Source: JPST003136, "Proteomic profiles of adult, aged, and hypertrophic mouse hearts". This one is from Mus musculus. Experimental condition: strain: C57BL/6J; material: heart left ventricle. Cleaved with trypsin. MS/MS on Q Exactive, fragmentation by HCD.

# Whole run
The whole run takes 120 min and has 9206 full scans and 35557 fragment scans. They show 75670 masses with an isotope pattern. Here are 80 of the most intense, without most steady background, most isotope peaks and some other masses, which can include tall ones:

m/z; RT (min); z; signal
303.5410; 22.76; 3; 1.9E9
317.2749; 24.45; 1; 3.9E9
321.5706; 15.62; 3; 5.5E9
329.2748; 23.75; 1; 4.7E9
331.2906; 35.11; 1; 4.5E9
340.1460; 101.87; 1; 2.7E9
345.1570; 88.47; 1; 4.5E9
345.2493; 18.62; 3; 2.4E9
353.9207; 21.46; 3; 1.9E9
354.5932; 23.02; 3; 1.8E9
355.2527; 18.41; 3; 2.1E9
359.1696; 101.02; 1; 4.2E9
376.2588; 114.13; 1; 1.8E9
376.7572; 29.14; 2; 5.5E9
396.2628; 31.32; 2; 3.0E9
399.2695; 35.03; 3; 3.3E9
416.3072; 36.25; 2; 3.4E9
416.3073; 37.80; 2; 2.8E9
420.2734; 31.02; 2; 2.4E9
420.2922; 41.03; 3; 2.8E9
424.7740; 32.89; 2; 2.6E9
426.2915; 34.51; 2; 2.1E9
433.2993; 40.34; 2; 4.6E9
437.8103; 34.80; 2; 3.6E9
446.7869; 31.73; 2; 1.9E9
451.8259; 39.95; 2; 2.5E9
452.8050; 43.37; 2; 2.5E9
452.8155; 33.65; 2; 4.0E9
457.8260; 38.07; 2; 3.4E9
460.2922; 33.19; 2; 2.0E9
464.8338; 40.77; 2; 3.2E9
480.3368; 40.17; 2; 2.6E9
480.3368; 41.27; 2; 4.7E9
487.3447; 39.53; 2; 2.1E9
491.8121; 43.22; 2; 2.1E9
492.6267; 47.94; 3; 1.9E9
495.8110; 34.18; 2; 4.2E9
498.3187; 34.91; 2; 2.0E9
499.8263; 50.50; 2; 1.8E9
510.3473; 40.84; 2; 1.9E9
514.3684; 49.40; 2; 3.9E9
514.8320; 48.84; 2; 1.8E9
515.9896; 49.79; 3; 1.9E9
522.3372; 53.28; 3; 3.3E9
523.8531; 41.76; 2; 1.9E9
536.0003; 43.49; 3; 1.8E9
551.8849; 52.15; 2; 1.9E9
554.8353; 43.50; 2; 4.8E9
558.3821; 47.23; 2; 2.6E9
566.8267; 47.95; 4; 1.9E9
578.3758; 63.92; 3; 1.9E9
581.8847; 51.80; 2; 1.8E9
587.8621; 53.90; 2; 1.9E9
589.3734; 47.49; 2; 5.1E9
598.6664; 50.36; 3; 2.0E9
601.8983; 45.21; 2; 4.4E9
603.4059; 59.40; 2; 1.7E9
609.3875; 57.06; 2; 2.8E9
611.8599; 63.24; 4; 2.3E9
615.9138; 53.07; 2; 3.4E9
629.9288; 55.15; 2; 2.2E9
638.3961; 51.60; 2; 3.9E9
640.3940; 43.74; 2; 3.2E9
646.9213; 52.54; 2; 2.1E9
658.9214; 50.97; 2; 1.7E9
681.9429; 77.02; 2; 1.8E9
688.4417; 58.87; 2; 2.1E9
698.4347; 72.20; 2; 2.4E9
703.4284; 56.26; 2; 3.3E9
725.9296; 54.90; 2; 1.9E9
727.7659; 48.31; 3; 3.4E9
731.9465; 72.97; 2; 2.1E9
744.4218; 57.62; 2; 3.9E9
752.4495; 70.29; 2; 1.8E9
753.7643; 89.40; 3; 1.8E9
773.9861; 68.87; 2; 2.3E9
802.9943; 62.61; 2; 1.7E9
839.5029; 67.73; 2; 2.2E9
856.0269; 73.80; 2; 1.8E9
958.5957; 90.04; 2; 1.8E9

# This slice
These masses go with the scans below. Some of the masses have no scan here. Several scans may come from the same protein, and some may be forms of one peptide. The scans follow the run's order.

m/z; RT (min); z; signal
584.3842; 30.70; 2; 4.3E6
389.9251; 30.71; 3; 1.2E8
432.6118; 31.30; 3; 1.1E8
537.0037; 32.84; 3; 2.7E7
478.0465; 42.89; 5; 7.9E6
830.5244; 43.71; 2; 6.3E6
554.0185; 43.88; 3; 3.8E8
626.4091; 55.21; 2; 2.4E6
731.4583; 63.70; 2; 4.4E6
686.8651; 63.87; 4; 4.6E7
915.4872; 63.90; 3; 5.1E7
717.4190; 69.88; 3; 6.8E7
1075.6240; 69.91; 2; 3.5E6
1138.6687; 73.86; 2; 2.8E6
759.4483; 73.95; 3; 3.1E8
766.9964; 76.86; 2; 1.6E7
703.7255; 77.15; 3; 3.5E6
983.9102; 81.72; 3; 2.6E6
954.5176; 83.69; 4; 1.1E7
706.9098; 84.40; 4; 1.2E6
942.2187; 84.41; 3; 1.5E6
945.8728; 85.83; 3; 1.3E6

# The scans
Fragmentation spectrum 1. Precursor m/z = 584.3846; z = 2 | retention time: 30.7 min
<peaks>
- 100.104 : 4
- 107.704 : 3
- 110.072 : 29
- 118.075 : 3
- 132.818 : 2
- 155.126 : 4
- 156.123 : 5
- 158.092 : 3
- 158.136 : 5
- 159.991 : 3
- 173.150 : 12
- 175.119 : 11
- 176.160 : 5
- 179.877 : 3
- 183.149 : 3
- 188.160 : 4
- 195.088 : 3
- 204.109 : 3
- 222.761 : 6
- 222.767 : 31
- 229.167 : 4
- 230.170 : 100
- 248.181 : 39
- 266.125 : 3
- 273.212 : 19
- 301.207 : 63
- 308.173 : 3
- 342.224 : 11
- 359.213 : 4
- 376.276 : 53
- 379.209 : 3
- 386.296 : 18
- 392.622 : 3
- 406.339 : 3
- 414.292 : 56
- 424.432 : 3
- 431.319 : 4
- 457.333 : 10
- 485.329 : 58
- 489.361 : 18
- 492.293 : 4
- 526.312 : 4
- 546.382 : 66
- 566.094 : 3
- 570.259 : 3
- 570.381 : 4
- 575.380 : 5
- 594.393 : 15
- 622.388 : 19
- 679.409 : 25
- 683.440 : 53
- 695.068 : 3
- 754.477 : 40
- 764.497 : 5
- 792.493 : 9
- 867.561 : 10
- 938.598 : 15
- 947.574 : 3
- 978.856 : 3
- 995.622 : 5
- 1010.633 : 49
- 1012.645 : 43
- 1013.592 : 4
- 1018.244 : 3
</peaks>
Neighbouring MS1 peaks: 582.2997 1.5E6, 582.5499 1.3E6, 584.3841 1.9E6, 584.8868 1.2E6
First choice: [+229.1629]-ALAHGLK[+229.1629] - 99%
Protein: Aconitate hydratase, mitochondrial (Aco2, Q99KI0)
Peak annotations:
- H immonium, 110.072
- internal HG, 195.088
- tag ion, 230.170
- internal AHG, 266.125
- a1, 273.212
- b1, 301.207
- internal HGL, 308.173
- y4²⁺, 342.224
- y1, 376.276
- internal LAHG, 379.209
- a2, 386.296
- b2, 414.292
- a3, 457.333
- b3, 485.329
- y2, 489.361
- y3, 546.382
- precursor-H2O²⁺, 575.380
- a4, 594.393
- b4, 622.388
- b5, 679.409
- y4, 683.440
- y5, 754.477
- a6, 764.497
- b6, 792.493
- y6, 867.561

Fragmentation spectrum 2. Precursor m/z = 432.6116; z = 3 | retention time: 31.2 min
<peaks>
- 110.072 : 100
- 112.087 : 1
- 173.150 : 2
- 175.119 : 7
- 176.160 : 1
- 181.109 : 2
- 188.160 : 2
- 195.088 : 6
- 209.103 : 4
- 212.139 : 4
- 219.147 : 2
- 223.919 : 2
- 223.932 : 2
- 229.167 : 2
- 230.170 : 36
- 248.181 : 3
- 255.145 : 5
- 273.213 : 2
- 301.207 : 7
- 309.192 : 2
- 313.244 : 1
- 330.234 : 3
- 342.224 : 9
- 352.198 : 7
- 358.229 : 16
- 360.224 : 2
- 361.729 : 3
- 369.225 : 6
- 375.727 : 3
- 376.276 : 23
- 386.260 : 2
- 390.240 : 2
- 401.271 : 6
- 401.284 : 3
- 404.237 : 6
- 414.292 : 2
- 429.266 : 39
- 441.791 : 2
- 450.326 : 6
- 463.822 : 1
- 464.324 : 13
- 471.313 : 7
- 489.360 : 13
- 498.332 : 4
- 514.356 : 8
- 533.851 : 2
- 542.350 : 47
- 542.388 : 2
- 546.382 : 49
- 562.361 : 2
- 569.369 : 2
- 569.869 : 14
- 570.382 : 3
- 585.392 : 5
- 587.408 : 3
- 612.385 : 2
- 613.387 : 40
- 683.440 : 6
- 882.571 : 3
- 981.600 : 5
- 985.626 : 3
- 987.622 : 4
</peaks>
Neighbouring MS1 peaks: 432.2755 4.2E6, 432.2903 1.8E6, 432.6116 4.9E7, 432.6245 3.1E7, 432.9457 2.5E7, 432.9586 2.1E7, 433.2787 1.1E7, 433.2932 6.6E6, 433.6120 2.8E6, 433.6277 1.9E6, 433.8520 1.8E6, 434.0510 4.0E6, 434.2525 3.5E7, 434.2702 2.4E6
Against scan 1, the neutral mass is about 128.06 Da heavier. Recurring here: that scan's y1, y2, y3, y4 and y4²⁺. Moved by the same mass: scan 1's b1 to 429.266 (b2 here), b2 to 542.350 (b3 here), b3 to 613.387 (b4 here).
First choice: [+229.1629]-QALAHGLK[+229.1629] - 99%
Protein: Aconitate hydratase, mitochondrial (Aco2, Q99KI0)
Peak annotations:
- H immonium, 110.072
- internal AH-CO, 181.109
- internal HG, 195.088
- internal AH, 209.103
- tag ion, 230.170
- a1, 330.234
- y4²⁺, 342.224
- b1, 358.229
- y5-NH3²⁺, 369.225
- b5²⁺, 375.727
- y1, 376.276
- a2, 401.271
- b6²⁺, 404.237
- b2, 429.266
- y2, 489.360
- a3, 514.356
- b3, 542.350
- y3, 546.382
- a4, 585.392
- b4, 613.387
- y4, 683.440

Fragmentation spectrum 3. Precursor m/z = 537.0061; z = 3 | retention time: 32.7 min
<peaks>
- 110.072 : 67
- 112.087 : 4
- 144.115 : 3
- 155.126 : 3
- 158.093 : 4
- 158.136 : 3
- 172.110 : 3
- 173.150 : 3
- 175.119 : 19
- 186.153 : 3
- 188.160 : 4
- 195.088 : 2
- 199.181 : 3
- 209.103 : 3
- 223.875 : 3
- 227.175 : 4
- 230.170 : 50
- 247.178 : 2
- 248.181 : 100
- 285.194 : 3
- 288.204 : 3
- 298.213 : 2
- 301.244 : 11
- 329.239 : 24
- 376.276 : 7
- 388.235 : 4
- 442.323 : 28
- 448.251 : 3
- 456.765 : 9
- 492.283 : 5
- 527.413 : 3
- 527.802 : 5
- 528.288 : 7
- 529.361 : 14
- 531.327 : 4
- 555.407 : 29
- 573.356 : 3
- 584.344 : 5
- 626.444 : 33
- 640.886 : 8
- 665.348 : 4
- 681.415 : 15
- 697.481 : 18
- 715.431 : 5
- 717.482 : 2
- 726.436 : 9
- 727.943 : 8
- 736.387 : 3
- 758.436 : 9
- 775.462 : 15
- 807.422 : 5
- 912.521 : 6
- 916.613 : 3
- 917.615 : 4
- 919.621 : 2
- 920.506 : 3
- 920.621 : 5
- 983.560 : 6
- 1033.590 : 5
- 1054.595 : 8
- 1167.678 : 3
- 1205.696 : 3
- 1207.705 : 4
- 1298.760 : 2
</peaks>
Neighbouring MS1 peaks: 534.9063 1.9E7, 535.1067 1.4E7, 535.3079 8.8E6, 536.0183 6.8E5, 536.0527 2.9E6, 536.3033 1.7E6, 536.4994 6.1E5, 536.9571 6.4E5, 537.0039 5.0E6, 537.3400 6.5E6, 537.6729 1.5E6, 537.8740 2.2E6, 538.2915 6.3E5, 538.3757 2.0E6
First choice: none found

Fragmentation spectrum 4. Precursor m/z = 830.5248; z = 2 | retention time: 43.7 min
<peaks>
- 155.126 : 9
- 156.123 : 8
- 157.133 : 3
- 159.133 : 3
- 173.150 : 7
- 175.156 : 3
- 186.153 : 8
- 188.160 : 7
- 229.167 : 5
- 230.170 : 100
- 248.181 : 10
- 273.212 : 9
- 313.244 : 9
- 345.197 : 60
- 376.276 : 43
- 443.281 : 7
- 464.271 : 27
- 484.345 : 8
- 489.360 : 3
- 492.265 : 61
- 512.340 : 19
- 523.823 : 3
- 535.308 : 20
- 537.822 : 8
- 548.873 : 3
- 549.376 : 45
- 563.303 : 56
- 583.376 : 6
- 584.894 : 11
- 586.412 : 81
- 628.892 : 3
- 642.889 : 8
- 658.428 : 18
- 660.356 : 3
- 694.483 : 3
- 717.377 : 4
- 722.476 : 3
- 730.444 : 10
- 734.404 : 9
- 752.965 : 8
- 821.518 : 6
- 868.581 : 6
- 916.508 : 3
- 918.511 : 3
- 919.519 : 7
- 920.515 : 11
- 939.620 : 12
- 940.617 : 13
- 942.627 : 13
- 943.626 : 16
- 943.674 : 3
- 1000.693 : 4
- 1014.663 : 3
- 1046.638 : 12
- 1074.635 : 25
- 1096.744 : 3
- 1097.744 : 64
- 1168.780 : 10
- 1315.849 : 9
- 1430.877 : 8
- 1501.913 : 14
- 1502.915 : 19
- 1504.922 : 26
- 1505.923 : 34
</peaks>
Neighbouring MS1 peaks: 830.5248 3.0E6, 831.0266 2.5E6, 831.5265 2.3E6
First choice: [+229.1629]-DFAPGK[+229.1629]PLK[+229.1629] - 99%
Protein: Aconitate hydratase, mitochondrial (Aco2, Q99KI0)
Peak annotations:
- tag ion, 230.170
- b1, 345.197
- y1, 376.276
- a2, 464.271
- y2, 489.360
- b2, 492.265
- internal PGK[+229.1629], 512.340
- a3, 535.308
- b6²⁺, 537.822
- y6²⁺, 549.376
- b3, 563.303
- internal APGK[+229.1629], 583.376
- y7²⁺, 584.894
- y3, 586.412
- b8²⁺, 642.889
- y8²⁺, 658.428
- b4, 660.356
- b5, 717.377
- internal PGK[+229.1629]PL, 722.476
- precursor-H2O²⁺, 821.518
- y4, 943.674
- y5, 1000.693
- a6, 1046.638
- b6, 1074.635
- y6, 1097.744
- y7, 1168.780
- y8, 1315.849

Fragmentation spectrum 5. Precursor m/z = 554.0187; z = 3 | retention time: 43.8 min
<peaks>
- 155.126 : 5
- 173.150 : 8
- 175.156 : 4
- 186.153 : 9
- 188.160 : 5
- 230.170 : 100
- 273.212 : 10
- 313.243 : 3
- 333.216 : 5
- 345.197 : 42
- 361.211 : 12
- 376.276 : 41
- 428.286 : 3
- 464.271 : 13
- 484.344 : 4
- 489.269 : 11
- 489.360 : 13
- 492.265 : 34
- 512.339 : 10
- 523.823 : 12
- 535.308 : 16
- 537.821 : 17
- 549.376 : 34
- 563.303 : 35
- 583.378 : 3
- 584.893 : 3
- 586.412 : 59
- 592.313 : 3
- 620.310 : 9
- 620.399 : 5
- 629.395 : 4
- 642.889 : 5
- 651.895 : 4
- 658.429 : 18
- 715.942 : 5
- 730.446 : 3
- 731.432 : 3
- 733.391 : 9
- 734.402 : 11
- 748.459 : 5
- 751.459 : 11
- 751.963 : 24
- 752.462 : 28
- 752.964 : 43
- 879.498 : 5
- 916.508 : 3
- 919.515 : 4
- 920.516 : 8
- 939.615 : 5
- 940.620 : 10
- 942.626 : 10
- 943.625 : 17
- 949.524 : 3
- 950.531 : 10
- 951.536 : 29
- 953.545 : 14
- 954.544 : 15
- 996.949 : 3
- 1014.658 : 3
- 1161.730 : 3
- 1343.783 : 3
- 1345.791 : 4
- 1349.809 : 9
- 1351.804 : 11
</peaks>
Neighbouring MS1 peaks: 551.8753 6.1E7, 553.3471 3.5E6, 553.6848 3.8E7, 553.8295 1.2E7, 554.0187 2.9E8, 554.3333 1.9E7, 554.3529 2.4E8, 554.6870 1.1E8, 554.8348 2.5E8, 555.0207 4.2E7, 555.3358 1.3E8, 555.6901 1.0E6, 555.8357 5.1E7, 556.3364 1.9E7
Same neutral mass as scan 4, at another charge and at about the same time. The peaks in common include that scan's b6²⁺, b8²⁺, y1, y2, y3, y6²⁺, y7²⁺ and y8²⁺.
First choice: [+229.1629]-DFAPGK[+229.1629]PLK[+229.1629] - 99%
Protein: Aconitate hydratase, mitochondrial (Aco2, Q99KI0)
Peak annotations:
- tag ion, 230.170
- b1, 345.197
- y1, 376.276
- a2, 464.271
- y2, 489.360
- b2, 492.265
- internal PGK[+229.1629], 512.339
- a3, 535.308
- b6²⁺, 537.821
- y6²⁺, 549.376
- b3, 563.303
- internal APGK[+229.1629], 583.378
- y7²⁺, 584.893
- y3, 586.412
- b8²⁺, 642.889
- y8²⁺, 658.429

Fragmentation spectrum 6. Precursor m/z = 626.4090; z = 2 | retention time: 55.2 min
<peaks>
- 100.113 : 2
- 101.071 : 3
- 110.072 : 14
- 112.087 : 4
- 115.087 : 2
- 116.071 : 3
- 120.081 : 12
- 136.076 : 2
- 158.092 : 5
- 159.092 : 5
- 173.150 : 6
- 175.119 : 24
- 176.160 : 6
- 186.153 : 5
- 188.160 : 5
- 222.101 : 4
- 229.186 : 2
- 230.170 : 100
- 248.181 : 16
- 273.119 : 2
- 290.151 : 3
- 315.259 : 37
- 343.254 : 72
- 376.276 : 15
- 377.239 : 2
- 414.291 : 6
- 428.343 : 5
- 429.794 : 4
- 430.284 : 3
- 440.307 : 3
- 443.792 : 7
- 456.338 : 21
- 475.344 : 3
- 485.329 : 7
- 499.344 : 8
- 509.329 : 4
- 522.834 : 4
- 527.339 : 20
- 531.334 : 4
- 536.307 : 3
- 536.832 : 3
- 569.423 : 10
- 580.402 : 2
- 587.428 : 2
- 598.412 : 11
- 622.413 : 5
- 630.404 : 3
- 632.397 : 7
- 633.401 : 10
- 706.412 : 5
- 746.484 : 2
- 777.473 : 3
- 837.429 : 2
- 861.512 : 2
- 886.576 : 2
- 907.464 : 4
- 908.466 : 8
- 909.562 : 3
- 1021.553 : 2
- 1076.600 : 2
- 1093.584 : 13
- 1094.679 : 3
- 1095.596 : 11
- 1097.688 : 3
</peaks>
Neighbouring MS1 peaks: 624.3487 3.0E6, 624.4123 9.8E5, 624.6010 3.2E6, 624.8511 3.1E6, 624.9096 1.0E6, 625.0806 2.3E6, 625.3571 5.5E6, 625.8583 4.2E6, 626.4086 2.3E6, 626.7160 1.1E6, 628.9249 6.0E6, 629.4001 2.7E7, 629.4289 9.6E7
First choice: [+229.1629]-LSTVFVK[+229.1629] - 98%
Protein: Microtubule-actin cross-linking factor 1, isoforms 6/7 (Macf1, Q69ZZ9)
Peak annotations:
- F immonium, 120.081
- tag ion, 230.170
- a1, 315.259
- b1, 343.254
- y1, 376.276
- b2, 430.284
- y2, 475.344
- b3, 531.334
- y3, 622.413
- b4, 630.404
- b5, 777.473
- y6, 909.562

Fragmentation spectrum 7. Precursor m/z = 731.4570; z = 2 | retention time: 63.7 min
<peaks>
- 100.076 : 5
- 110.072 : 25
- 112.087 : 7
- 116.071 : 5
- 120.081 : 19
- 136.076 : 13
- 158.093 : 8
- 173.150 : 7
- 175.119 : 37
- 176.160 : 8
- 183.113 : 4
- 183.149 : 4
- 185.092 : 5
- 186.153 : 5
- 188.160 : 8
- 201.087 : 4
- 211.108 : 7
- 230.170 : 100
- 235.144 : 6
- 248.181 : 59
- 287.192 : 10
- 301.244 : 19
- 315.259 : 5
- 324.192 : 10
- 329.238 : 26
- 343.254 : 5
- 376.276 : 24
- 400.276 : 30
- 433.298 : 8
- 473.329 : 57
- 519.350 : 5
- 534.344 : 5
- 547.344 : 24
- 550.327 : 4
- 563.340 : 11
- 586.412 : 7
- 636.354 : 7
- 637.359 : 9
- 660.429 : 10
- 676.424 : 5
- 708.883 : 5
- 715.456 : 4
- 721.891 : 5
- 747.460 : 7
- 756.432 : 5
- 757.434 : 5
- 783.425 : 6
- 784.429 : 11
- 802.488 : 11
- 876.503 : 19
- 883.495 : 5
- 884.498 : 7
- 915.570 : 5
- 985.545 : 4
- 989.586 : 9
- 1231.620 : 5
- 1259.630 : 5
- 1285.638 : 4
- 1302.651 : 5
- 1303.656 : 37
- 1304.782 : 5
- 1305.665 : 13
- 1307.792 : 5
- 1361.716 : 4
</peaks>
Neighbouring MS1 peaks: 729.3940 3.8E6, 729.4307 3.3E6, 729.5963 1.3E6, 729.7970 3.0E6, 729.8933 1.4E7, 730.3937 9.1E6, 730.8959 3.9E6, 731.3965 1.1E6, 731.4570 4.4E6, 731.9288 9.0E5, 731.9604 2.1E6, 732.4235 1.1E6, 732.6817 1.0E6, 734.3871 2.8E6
First choice: [+229.1629]-VAFISELPK[+229.1629] - 99%
Protein: Acyl-coenzyme A synthetase ACSM5, mitochondrial (Acsm5, Q8BGA8)
Peak annotations:
- F immonium, 120.081
- tag ion, 230.170
- a1, 301.244
- b1, 329.238
- y1, 376.276
- b2, 400.276
- y2, 473.329
- a3, 519.350
- b3, 547.344
- y3, 586.412
- b4, 660.429
- y4, 715.456
- b5, 747.460
- y5, 802.488
- b6, 876.503
- y6, 915.570
- b7, 989.586

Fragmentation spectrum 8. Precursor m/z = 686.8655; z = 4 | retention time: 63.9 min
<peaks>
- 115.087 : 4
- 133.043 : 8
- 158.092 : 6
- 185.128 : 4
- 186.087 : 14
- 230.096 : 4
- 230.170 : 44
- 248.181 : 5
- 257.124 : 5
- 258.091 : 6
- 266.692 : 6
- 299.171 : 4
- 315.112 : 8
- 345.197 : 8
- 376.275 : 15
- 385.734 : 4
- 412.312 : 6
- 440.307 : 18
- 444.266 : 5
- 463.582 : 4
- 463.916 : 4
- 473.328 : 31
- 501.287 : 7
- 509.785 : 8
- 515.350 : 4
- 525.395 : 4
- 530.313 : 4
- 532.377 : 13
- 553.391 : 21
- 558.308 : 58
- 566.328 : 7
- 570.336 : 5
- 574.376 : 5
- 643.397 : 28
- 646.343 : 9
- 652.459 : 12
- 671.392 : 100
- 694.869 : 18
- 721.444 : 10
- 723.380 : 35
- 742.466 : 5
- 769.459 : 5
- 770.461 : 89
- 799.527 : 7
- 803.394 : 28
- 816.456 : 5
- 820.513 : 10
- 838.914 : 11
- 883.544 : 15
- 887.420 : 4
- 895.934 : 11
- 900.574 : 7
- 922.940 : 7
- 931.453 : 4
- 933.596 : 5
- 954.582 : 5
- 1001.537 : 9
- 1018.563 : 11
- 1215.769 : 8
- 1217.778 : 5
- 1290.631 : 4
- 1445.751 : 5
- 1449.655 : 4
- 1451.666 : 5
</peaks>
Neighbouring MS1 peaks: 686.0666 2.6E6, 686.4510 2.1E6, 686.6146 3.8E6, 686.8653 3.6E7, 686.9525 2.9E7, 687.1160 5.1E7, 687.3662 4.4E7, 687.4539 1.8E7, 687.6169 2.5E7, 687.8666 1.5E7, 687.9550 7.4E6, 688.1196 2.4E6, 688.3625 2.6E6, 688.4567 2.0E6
First choice: [+229.1629]-DVGGIVLANAC[+57.0215]GPC[+57.0215]IGQWDRK[+229.1629] - 99%
Protein: Aconitate hydratase, mitochondrial (Aco2, Q99KI0)
Peak annotations:
- C(cam) immonium, 133.043
- internal AN-CO, 158.092
- internal LA, 185.128
- internal AN, 186.087
- internal PC[+57.0215]-CO, 230.096
- tag ion, 230.170
- internal ANA, 257.124
- internal PC[+57.0215], 258.091
- y2²⁺, 266.692
- internal LAN, 299.171
- internal C[+57.0215]GP, 315.112
- b1, 345.197
- y1, 376.275
- b2, 444.266
- y9³⁺, 463.582
- y9³⁺ 13C, 463.916
- b3, 501.287
- y6²⁺, 509.785
- y2-NH3, 515.350
- a4, 530.313
- y2, 532.377
- b4, 558.308
- y7²⁺, 566.328
- a5, 643.397
- y8²⁺, 646.343
- b5, 671.392
- y9²⁺, 694.869
- y10²⁺, 723.380
- a6, 742.466
- b6, 770.461
- y11²⁺, 803.394
- y4-NH3, 816.456
- y12²⁺, 838.914
- b7, 883.544
- y13-NH3²⁺, 887.420
- y13²⁺, 895.934
- y14-NH3²⁺, 922.940
- y14²⁺, 931.453
- b8, 954.582
- y6-NH3, 1001.537
- y6, 1018.563
- y10, 1445.751

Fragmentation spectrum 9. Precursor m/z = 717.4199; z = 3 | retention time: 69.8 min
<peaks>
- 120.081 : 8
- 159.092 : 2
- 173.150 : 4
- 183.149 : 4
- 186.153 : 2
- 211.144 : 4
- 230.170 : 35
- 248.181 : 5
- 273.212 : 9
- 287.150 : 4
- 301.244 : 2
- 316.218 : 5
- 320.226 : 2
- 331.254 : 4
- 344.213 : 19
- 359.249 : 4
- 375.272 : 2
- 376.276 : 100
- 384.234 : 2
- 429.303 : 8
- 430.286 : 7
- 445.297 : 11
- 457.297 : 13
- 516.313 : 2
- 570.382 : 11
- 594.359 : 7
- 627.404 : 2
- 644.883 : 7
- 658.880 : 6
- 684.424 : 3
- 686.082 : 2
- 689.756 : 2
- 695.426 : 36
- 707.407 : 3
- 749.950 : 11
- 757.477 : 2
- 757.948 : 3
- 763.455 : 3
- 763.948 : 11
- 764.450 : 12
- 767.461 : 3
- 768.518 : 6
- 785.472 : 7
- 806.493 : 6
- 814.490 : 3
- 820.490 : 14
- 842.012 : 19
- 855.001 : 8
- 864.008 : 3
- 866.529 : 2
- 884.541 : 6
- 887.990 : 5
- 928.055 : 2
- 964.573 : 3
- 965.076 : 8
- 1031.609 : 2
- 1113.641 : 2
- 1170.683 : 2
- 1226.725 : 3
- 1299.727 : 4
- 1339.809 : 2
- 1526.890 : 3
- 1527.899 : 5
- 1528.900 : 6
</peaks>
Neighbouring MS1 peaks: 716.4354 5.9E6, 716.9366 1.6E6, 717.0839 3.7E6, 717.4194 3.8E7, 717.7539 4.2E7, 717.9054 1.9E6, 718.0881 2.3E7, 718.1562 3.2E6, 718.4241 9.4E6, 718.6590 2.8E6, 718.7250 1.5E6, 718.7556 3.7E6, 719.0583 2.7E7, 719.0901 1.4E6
First choice: [+229.1629]-NILGGTVFREAIIC[+57.0215]K[+229.1629] selected as M+1 - 90%
Protein: Isocitrate dehydrogenase [NADP] cytoplasmic (Idh1, O88844)
Peak annotations:
- F immonium, 120.081
- tag ion, 230.170
- a1, 316.218
- b1, 344.213
- y1-NH3, 359.249
- y1, 376.276
- a2, 429.303
- b2, 457.297
- b3, 570.382
- b9²⁺, 594.359
- b4, 627.404
- b10²⁺, 658.880
- b5, 684.424
- a6, 757.477
- b6-H2O, 767.461
- b6, 785.472
- b7-H2O, 866.529
- b7, 884.541
- b8, 1031.609
- b9-NH3, 1170.683
- b10-NH3, 1299.727

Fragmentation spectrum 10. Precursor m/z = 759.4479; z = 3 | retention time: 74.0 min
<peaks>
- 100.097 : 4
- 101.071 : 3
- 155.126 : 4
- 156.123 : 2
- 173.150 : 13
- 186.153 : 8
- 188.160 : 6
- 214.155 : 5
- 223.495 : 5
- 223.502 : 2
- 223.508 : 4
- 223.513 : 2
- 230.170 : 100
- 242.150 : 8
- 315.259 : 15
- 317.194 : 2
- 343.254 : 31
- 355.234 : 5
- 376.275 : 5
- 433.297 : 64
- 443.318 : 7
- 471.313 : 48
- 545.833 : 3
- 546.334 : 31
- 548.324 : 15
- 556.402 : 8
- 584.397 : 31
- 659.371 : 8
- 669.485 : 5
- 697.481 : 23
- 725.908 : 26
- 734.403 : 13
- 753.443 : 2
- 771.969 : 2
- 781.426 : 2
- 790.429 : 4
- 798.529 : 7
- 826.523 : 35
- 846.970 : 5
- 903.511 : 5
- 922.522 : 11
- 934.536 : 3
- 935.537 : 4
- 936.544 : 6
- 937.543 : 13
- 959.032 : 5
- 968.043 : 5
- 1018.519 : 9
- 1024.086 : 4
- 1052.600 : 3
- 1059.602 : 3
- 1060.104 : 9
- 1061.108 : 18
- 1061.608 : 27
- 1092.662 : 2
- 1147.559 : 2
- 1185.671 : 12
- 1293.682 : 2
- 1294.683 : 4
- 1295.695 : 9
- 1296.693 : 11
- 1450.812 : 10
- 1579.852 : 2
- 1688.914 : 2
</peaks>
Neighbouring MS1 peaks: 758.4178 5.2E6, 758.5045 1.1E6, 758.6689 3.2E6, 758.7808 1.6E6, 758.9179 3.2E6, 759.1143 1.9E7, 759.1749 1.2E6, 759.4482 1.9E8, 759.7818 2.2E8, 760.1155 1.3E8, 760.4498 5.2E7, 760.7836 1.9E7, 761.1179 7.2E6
First choice: [+229.1629]-LQLLEPFDK[+229.1629]WDGK[+229.1629] - 99%
Protein: Aconitate hydratase, mitochondrial (Aco2, Q99KI0)
Peak annotations:
- Q immonium, 101.071
- internal QL-CO, 214.155
- tag ion, 230.170
- internal QL, 242.150
- a1, 315.259
- b1, 343.254
- internal QLL, 355.234
- y1, 376.275
- y2, 433.297
- a2, 443.318
- b2, 471.313
- y5²⁺, 546.334
- y3, 548.324
- a3, 556.402
- b3, 584.397
- internal DK[+229.1629]W, 659.371
- a4, 669.485
- b4, 697.481
- y8²⁺, 725.908
- y4, 734.403
- precursor-H2O³⁺, 753.443
- b9²⁺, 771.969
- y9-H2O²⁺, 781.426
- y9²⁺, 790.429
- a5, 798.529
- b5, 826.523
- y10²⁺, 846.970
- y11²⁺, 903.511
- b11²⁺, 922.522
- y12-NH3²⁺, 959.032
- internal PFDK[+229.1629]WD, 1018.519
- b8, 1185.671
- y8, 1450.812
- y9, 1579.852

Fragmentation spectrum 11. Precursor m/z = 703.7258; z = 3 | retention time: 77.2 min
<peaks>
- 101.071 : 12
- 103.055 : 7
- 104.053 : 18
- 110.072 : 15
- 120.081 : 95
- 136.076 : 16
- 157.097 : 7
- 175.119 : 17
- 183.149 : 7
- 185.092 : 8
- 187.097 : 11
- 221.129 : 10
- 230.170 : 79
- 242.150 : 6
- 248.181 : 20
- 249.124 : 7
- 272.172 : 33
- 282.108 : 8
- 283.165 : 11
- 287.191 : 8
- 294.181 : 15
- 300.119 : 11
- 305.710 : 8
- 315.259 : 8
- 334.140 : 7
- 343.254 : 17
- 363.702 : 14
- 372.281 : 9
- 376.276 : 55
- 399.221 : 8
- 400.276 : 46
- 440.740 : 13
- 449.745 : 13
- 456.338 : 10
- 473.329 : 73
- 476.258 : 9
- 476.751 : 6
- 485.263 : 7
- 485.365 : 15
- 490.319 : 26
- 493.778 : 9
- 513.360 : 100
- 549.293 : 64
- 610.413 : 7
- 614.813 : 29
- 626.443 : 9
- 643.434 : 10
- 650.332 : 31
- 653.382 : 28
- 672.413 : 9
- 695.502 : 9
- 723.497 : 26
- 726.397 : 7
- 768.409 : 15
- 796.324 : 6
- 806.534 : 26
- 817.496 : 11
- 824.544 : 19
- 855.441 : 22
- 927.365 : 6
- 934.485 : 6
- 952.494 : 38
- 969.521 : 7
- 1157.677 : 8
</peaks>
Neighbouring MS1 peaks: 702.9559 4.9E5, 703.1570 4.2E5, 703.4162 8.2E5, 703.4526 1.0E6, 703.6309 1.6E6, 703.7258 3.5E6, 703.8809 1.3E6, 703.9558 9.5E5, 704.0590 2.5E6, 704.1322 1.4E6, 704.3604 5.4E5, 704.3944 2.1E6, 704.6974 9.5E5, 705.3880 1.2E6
First choice: [+229.1629]-GLLPLTFADPSDYNK[+229.1629] - 99%
Protein: Aconitate hydratase, mitochondrial (Aco2, Q99KI0)
Peak annotations:
- F immonium, 120.081
- Y immonium, 136.076
- internal PS-CO, 157.097
- internal PS, 185.092
- internal TF-CO, 221.129
- tag ion, 230.170
- internal TF, 249.124
- internal DPS-H2O, 282.108
- b1, 287.191
- internal DPS, 300.119
- internal FAD, 334.140
- a2, 372.281
- y1, 376.276
- b2, 400.276
- y6²⁺, 476.751
- a3, 485.365
- y2, 490.319
- b3, 513.360
- b4, 610.413
- y3, 653.382
- a5, 695.502
- b5, 723.497
- y4, 768.409
- b6-H2O, 806.534
- b6, 824.544
- y5, 855.441
- y6-H2O, 934.485
- y6, 952.494
- b9, 1157.677

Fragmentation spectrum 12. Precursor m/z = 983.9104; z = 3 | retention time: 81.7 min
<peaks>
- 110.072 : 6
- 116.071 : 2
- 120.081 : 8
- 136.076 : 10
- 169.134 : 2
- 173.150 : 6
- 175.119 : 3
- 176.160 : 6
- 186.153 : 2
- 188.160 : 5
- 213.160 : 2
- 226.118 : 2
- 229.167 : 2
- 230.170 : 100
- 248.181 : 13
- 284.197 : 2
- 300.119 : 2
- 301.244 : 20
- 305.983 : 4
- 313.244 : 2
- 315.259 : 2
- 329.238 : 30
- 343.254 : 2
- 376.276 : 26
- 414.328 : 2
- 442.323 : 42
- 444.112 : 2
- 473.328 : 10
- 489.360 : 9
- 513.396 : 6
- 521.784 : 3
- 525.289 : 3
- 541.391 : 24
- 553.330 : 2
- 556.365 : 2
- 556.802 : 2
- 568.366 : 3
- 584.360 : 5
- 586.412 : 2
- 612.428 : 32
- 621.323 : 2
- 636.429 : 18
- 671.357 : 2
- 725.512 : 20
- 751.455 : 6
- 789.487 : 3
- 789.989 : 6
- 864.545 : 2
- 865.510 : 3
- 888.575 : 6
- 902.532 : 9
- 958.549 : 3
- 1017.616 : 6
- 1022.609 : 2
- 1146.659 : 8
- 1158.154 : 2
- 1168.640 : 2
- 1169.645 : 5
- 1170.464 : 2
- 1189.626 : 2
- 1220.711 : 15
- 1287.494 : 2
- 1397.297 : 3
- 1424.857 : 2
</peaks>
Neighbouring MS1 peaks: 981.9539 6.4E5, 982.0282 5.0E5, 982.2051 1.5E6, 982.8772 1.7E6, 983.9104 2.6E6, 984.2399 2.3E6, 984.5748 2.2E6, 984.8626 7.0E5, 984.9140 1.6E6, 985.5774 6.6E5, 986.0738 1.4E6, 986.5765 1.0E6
First choice: [+229.1629]-VLVALYEEPEK[+229.1629]PTSALDFLK[+229.1629] - 99%
Protein: c-Myc-binding protein (Mycbp, Q9EQS3)
Peak annotations:
- F immonium, 120.081
- Y immonium, 136.076
- internal LV, 213.160
- tag ion, 230.170
- internal LVA, 284.197
- a1, 301.244
- b1, 329.238
- y1, 376.276
- a2, 414.328
- b2, 442.323
- y2, 489.360
- a3, 513.396
- b3, 541.391
- y8-H2O²⁺, 553.330
- internal K[+229.1629]PT, 556.365
- internal PEK[+229.1629], 584.360
- b4, 612.428
- y3, 636.429
- b5, 725.512
- y4, 751.455
- y10²⁺, 789.487
- y5, 864.545
- b11²⁺, 865.510
- b6, 888.575
- y12²⁺, 902.532
- y13-NH3²⁺, 958.549
- b7, 1017.616
- y7, 1022.609
- b8, 1146.659
- y16²⁺, 1169.645
- y9, 1220.711

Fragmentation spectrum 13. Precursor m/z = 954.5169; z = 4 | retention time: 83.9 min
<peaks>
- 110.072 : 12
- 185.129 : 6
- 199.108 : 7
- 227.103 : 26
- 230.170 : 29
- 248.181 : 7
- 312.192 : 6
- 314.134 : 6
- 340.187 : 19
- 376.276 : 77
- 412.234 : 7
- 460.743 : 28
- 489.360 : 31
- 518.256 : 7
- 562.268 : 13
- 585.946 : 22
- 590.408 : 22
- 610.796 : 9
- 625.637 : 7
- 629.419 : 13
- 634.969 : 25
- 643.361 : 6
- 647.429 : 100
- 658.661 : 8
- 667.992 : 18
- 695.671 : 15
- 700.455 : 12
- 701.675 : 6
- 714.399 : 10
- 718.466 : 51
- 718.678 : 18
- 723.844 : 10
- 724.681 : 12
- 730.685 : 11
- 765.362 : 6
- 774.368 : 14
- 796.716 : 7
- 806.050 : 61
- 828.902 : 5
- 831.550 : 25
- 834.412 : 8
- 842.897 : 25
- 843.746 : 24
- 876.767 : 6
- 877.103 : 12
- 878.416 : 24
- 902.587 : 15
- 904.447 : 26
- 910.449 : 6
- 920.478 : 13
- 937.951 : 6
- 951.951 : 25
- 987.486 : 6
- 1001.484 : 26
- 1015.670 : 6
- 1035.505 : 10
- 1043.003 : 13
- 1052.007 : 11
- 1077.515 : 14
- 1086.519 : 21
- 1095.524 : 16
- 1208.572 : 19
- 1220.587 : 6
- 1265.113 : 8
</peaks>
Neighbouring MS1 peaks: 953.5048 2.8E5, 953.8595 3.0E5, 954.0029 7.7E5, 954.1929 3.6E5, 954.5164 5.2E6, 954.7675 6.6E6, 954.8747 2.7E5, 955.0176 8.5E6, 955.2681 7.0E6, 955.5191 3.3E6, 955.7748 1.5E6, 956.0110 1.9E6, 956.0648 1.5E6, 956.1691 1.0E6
First choice: [+229.1629]-NFTGRN[+0.9840]DANPETHAFVTSPEIVTALAIAGTLK[+229.1629] - 75%; [+229.1629]-N[+0.9840]FTGRNDANPETHAFVTSPEIVTALAIAGTLK[+229.1629] - 20%
The doubt is over which residue is modified.
Protein: Aconitate hydratase, mitochondrial (Aco2, Q99KI0)
Peak annotations, taking the likeliest candidate:
- H immonium, 110.072
- internal AL, 185.129
- internal PE-CO, 199.108
- internal PE, 227.103
- tag ion, 230.170
- internal SPE, 314.134
- internal PEI, 340.187
- y1, 376.276
- b6²⁺, 460.743
- y2, 489.360
- b7²⁺, 518.256
- b13³⁺, 562.268
- b14³⁺, 585.946
- y3, 590.408
- b9²⁺, 610.796
- y4-H2O, 629.419
- b15³⁺, 634.969
- y4, 647.429
- b16³⁺, 667.992
- y12²⁺, 700.455
- b17³⁺, 701.675
- y5, 718.466
- b11²⁺, 723.844
- b18³⁺, 730.685
- b12-H2O²⁺, 765.362
- b12²⁺, 774.368
- b20³⁺, 806.050
- y6, 831.550
- b13²⁺, 842.897
- b21³⁺, 843.746
- b22³⁺, 876.767
- b22³⁺ 13C, 877.103
- b14²⁺, 878.416
- y7, 902.587
- b23³⁺, 910.449
- b6, 920.478
- b15²⁺, 951.951
- b16²⁺, 1001.484
- y8, 1015.670
- b7, 1035.505
- b17-H2O²⁺, 1043.003
- b17²⁺, 1052.007
- b18-H2O²⁺, 1086.519
- b18²⁺, 1095.524
- b20²⁺, 1208.572
- b9, 1220.587
- b21²⁺, 1265.113

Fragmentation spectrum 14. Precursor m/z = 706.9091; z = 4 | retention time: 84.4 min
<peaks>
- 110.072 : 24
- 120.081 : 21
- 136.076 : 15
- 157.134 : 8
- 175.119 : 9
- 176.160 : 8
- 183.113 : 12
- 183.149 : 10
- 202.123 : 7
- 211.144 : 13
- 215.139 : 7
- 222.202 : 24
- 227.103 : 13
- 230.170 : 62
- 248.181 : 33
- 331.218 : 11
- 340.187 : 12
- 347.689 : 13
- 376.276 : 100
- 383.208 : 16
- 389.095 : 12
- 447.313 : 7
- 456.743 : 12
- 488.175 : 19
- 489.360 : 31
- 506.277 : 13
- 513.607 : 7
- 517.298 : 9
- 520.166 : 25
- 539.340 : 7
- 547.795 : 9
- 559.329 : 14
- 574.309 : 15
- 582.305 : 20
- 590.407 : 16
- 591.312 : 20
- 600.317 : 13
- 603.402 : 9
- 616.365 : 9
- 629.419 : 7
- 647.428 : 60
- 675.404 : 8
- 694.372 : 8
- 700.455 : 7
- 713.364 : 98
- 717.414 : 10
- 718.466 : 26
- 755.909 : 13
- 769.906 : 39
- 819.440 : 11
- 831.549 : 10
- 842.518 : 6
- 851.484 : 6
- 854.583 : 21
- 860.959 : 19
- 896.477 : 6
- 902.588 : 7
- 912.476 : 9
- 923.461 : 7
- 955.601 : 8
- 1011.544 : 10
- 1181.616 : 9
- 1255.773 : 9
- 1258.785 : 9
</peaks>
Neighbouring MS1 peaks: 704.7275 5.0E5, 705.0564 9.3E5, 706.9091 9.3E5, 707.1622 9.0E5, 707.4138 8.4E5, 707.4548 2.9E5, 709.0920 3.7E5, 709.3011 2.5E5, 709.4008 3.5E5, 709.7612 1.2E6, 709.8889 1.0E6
First choice: [+229.1629]-PETHAFVTSPEIVTALAIAGTLK[+229.1629] - 99%
Protein: Aconitate hydratase, mitochondrial (Aco2, Q99KI0)
Peak annotations:
- H immonium, 110.072
- F immonium, 120.081
- internal TL, 215.139
- internal PE, 227.103
- tag ion, 230.170
- internal PEI, 340.187
- b4²⁺, 347.689
- y1, 376.276
- b5²⁺, 383.208
- b6²⁺, 456.743
- y2, 489.360
- b7²⁺, 506.277
- b8-H2O²⁺, 547.795
- y3, 590.407
- b9-H2O²⁺, 591.312
- b9²⁺, 600.317
- y4-H2O, 629.419
- y4, 647.428
- b4, 694.372
- y12²⁺, 700.455
- b11²⁺, 713.364
- y5, 718.466
- b12²⁺, 769.906
- b13²⁺, 819.440
- y6, 831.549
- b14-H2O²⁺, 860.959
- b15-H2O²⁺, 896.477
- y7, 902.588
- b6, 912.476
- b7, 1011.544
- b9-H2O, 1181.616

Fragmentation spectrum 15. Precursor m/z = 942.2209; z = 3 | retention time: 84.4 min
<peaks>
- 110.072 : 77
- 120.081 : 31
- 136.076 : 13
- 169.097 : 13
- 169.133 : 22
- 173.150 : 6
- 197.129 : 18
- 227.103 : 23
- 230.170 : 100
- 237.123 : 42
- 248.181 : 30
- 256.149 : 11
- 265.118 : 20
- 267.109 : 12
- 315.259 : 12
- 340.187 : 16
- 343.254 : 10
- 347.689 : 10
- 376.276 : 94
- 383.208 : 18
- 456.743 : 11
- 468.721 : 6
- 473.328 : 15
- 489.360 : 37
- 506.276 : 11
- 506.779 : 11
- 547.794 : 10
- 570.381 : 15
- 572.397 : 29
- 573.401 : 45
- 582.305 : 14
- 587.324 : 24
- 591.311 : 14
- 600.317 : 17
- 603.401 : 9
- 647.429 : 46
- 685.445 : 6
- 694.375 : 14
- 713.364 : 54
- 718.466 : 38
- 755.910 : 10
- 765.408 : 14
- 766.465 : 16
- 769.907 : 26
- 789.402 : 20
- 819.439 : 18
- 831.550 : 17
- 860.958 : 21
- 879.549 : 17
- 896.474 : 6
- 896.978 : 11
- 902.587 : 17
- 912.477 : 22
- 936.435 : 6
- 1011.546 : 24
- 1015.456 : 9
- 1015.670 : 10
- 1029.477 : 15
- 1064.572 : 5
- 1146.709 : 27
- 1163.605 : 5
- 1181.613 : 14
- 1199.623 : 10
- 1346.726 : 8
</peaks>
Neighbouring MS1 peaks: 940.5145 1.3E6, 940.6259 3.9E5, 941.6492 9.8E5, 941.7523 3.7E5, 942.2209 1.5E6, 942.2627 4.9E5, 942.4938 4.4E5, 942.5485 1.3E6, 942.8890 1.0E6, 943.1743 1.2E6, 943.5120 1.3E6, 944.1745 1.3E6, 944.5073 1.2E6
The same neutral mass as scan 14, in a different charge state and at about the same time. The peaks in common include scan 14's b12²⁺, b13²⁺, y1, y2, y4, y5, y6 and y7.
First choice: [+229.1629]-PETHAFVTSPEIVTALAIAGTLK[+229.1629] - 90%
Protein: Aconitate hydratase, mitochondrial (Aco2, Q99KI0)
Peak annotations:
- H immonium, 110.072
- F immonium, 120.081
- internal PE, 227.103
- tag ion, 230.170
- internal PEI, 340.187
- b4²⁺, 347.689
- y1, 376.276
- b5²⁺, 383.208
- b6²⁺, 456.743
- y2, 489.360
- b7²⁺, 506.276
- b7²⁺ 13C, 506.779
- b8-H2O²⁺, 547.794
- y3-H2O, 572.397
- b9-H2O²⁺, 591.311
- b9²⁺, 600.317
- y4, 647.429
- b4, 694.375
- b11²⁺, 713.364
- y5, 718.466
- b5, 765.408
- b12²⁺, 769.907
- b13²⁺, 819.439
- y6, 831.550
- b14-H2O²⁺, 860.958
- b15-H2O²⁺, 896.474
- b15-H2O²⁺ 13C, 896.978
- y7, 902.587
- b6, 912.477
- b7, 1011.546
- y8, 1015.670
- b9-H2O, 1181.613
- b9, 1199.623

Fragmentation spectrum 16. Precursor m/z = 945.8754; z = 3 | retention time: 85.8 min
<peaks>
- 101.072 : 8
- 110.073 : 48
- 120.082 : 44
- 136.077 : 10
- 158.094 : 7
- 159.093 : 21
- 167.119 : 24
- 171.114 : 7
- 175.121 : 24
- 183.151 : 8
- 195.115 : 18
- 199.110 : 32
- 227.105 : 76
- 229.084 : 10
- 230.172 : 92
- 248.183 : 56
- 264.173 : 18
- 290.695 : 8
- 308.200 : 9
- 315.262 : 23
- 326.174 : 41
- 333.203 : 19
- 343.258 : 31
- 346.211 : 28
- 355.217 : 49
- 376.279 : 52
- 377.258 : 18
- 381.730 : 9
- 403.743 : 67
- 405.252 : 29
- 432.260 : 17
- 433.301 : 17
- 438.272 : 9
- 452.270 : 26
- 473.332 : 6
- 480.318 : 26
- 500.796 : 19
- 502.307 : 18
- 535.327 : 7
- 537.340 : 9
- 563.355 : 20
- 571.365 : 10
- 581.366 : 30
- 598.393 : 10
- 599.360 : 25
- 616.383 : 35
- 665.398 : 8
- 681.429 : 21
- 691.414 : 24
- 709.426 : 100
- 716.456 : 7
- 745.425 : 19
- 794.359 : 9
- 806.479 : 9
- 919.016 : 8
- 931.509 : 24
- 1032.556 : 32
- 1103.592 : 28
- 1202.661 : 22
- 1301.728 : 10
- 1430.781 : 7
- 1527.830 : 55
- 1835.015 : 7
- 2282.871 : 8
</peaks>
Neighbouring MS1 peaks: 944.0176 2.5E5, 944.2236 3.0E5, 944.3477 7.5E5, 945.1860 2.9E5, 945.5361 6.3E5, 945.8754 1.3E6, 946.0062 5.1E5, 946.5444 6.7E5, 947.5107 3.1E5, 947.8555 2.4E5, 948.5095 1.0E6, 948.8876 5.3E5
First choice: [+229.1629]-IHTQPPPPPIPEVVATWEAISLGR selected as M+1 - 90%
Protein: Acyl-coenzyme A synthetase ACSM5, mitochondrial (Acsm5, Q8BGA8)
Peak annotations:
- Q immonium, 101.072
- H immonium, 110.073
- y1-NH3, 158.094
- W immonium, 159.093
- internal PP-CO, 167.119
- internal VA, 171.114
- y1, 175.121
- internal PP, 195.115
- internal PE-CO, 199.110
- internal PE, 227.105
- tag ion, 230.172
- y5-H2O²⁺, 264.173
- internal PPI, 308.200
- a1, 315.262
- internal PEV, 326.174
- b1, 343.258
- b4-H2O²⁺, 346.211
- b4²⁺, 355.217
- b5²⁺, 403.743
- internal PPPI, 405.252
- y4, 432.260
- b6²⁺, 452.270
- b2, 480.318
- b7²⁺, 500.796
- internal PPPPI, 502.307
- b3-H2O, 563.355
- b3, 581.366
- y6-NH3, 599.360
- y6, 616.383
- a4, 681.429
- b4-H2O, 691.414
- b4, 709.426
- y7, 745.425
- b5, 806.479
- y8, 931.509
- y9, 1032.556
- y10, 1103.592
- y11, 1202.661
- y12, 1301.728
- y13, 1430.781
- y14, 1527.830
- y17, 1835.015

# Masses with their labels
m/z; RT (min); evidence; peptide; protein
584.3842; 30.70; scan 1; [+229.1629]-ALAHGLK[+229.1629]; Aco2
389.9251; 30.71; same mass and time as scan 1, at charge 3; [+229.1629]-ALAHGLK[+229.1629]; Aco2
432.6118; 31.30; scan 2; [+229.1629]-QALAHGLK[+229.1629]; Aco2
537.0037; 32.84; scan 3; unassigned; -
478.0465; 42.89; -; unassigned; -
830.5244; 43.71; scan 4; [+229.1629]-DFAPGK[+229.1629]PLK[+229.1629]; Aco2
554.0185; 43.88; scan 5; [+229.1629]-DFAPGK[+229.1629]PLK[+229.1629]; Aco2
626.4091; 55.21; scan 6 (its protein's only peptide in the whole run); [+229.1629]-LSTVFVK[+229.1629]; Macf1 (rests on one peptide)
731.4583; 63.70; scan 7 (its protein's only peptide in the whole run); [+229.1629]-VAFISELPK[+229.1629]; Acsm5 (rests on one peptide)
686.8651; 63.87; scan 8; [+229.1629]-DVGGIVLANAC[+57.0215]GPC[+57.0215]IGQWDRK[+229.1629]; Aco2
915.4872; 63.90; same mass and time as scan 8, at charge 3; [+229.1629]-DVGGIVLANAC[+57.0215]GPC[+57.0215]IGQWDRK[+229.1629]; Aco2
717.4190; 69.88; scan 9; [+229.1629]-NILGGTVFREAIIC[+57.0215]K[+229.1629] selected as M+1; Idh1
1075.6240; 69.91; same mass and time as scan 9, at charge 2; [+229.1629]-NILGGTVFREAIIC[+57.0215]K[+229.1629] selected as M+1; Idh1
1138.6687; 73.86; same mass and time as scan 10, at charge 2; [+229.1629]-LQLLEPFDK[+229.1629]WDGK[+229.1629]; Aco2
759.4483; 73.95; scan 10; [+229.1629]-LQLLEPFDK[+229.1629]WDGK[+229.1629]; Aco2
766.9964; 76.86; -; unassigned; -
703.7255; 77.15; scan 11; [+229.1629]-GLLPLTFADPSDYNK[+229.1629]; Aco2
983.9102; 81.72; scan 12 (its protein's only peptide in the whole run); [+229.1629]-VLVALYEEPEK[+229.1629]PTSALDFLK[+229.1629]; Mycbp (rests on one peptide)
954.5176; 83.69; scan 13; [+229.1629]-NFTGRN[+0.9840]DANPETHAFVTSPEIVTALAIAGTLK[+229.1629] (site uncertain); Aco2
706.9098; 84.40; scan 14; [+229.1629]-PETHAFVTSPEIVTALAIAGTLK[+229.1629]; Aco2
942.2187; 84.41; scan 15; [+229.1629]-PETHAFVTSPEIVTALAIAGTLK[+229.1629]; Aco2
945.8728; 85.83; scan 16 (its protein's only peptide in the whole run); [+229.1629]-IHTQPPPPPIPEVVATWEAISLGR selected as M+1; Acsm5 (rests on one peptide)

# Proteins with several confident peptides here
- Scans 1, 2, 4, 5, 8, 10, 11, 13, 14 and 15: 8 peptides of Aconitate hydratase, mitochondrial (Aco2, Q99KI0). These scans cover residues 402-409, 438-458, 475-506, 565-577, 703-717 and 731-739 of its 780 residues.
- Scans 7 and 16: 2 peptides of Acyl-coenzyme A synthetase ACSM5, mitochondrial (Acsm5, Q8BGA8). These scans cover residues 22-45 and 552-560 of its 578 residues.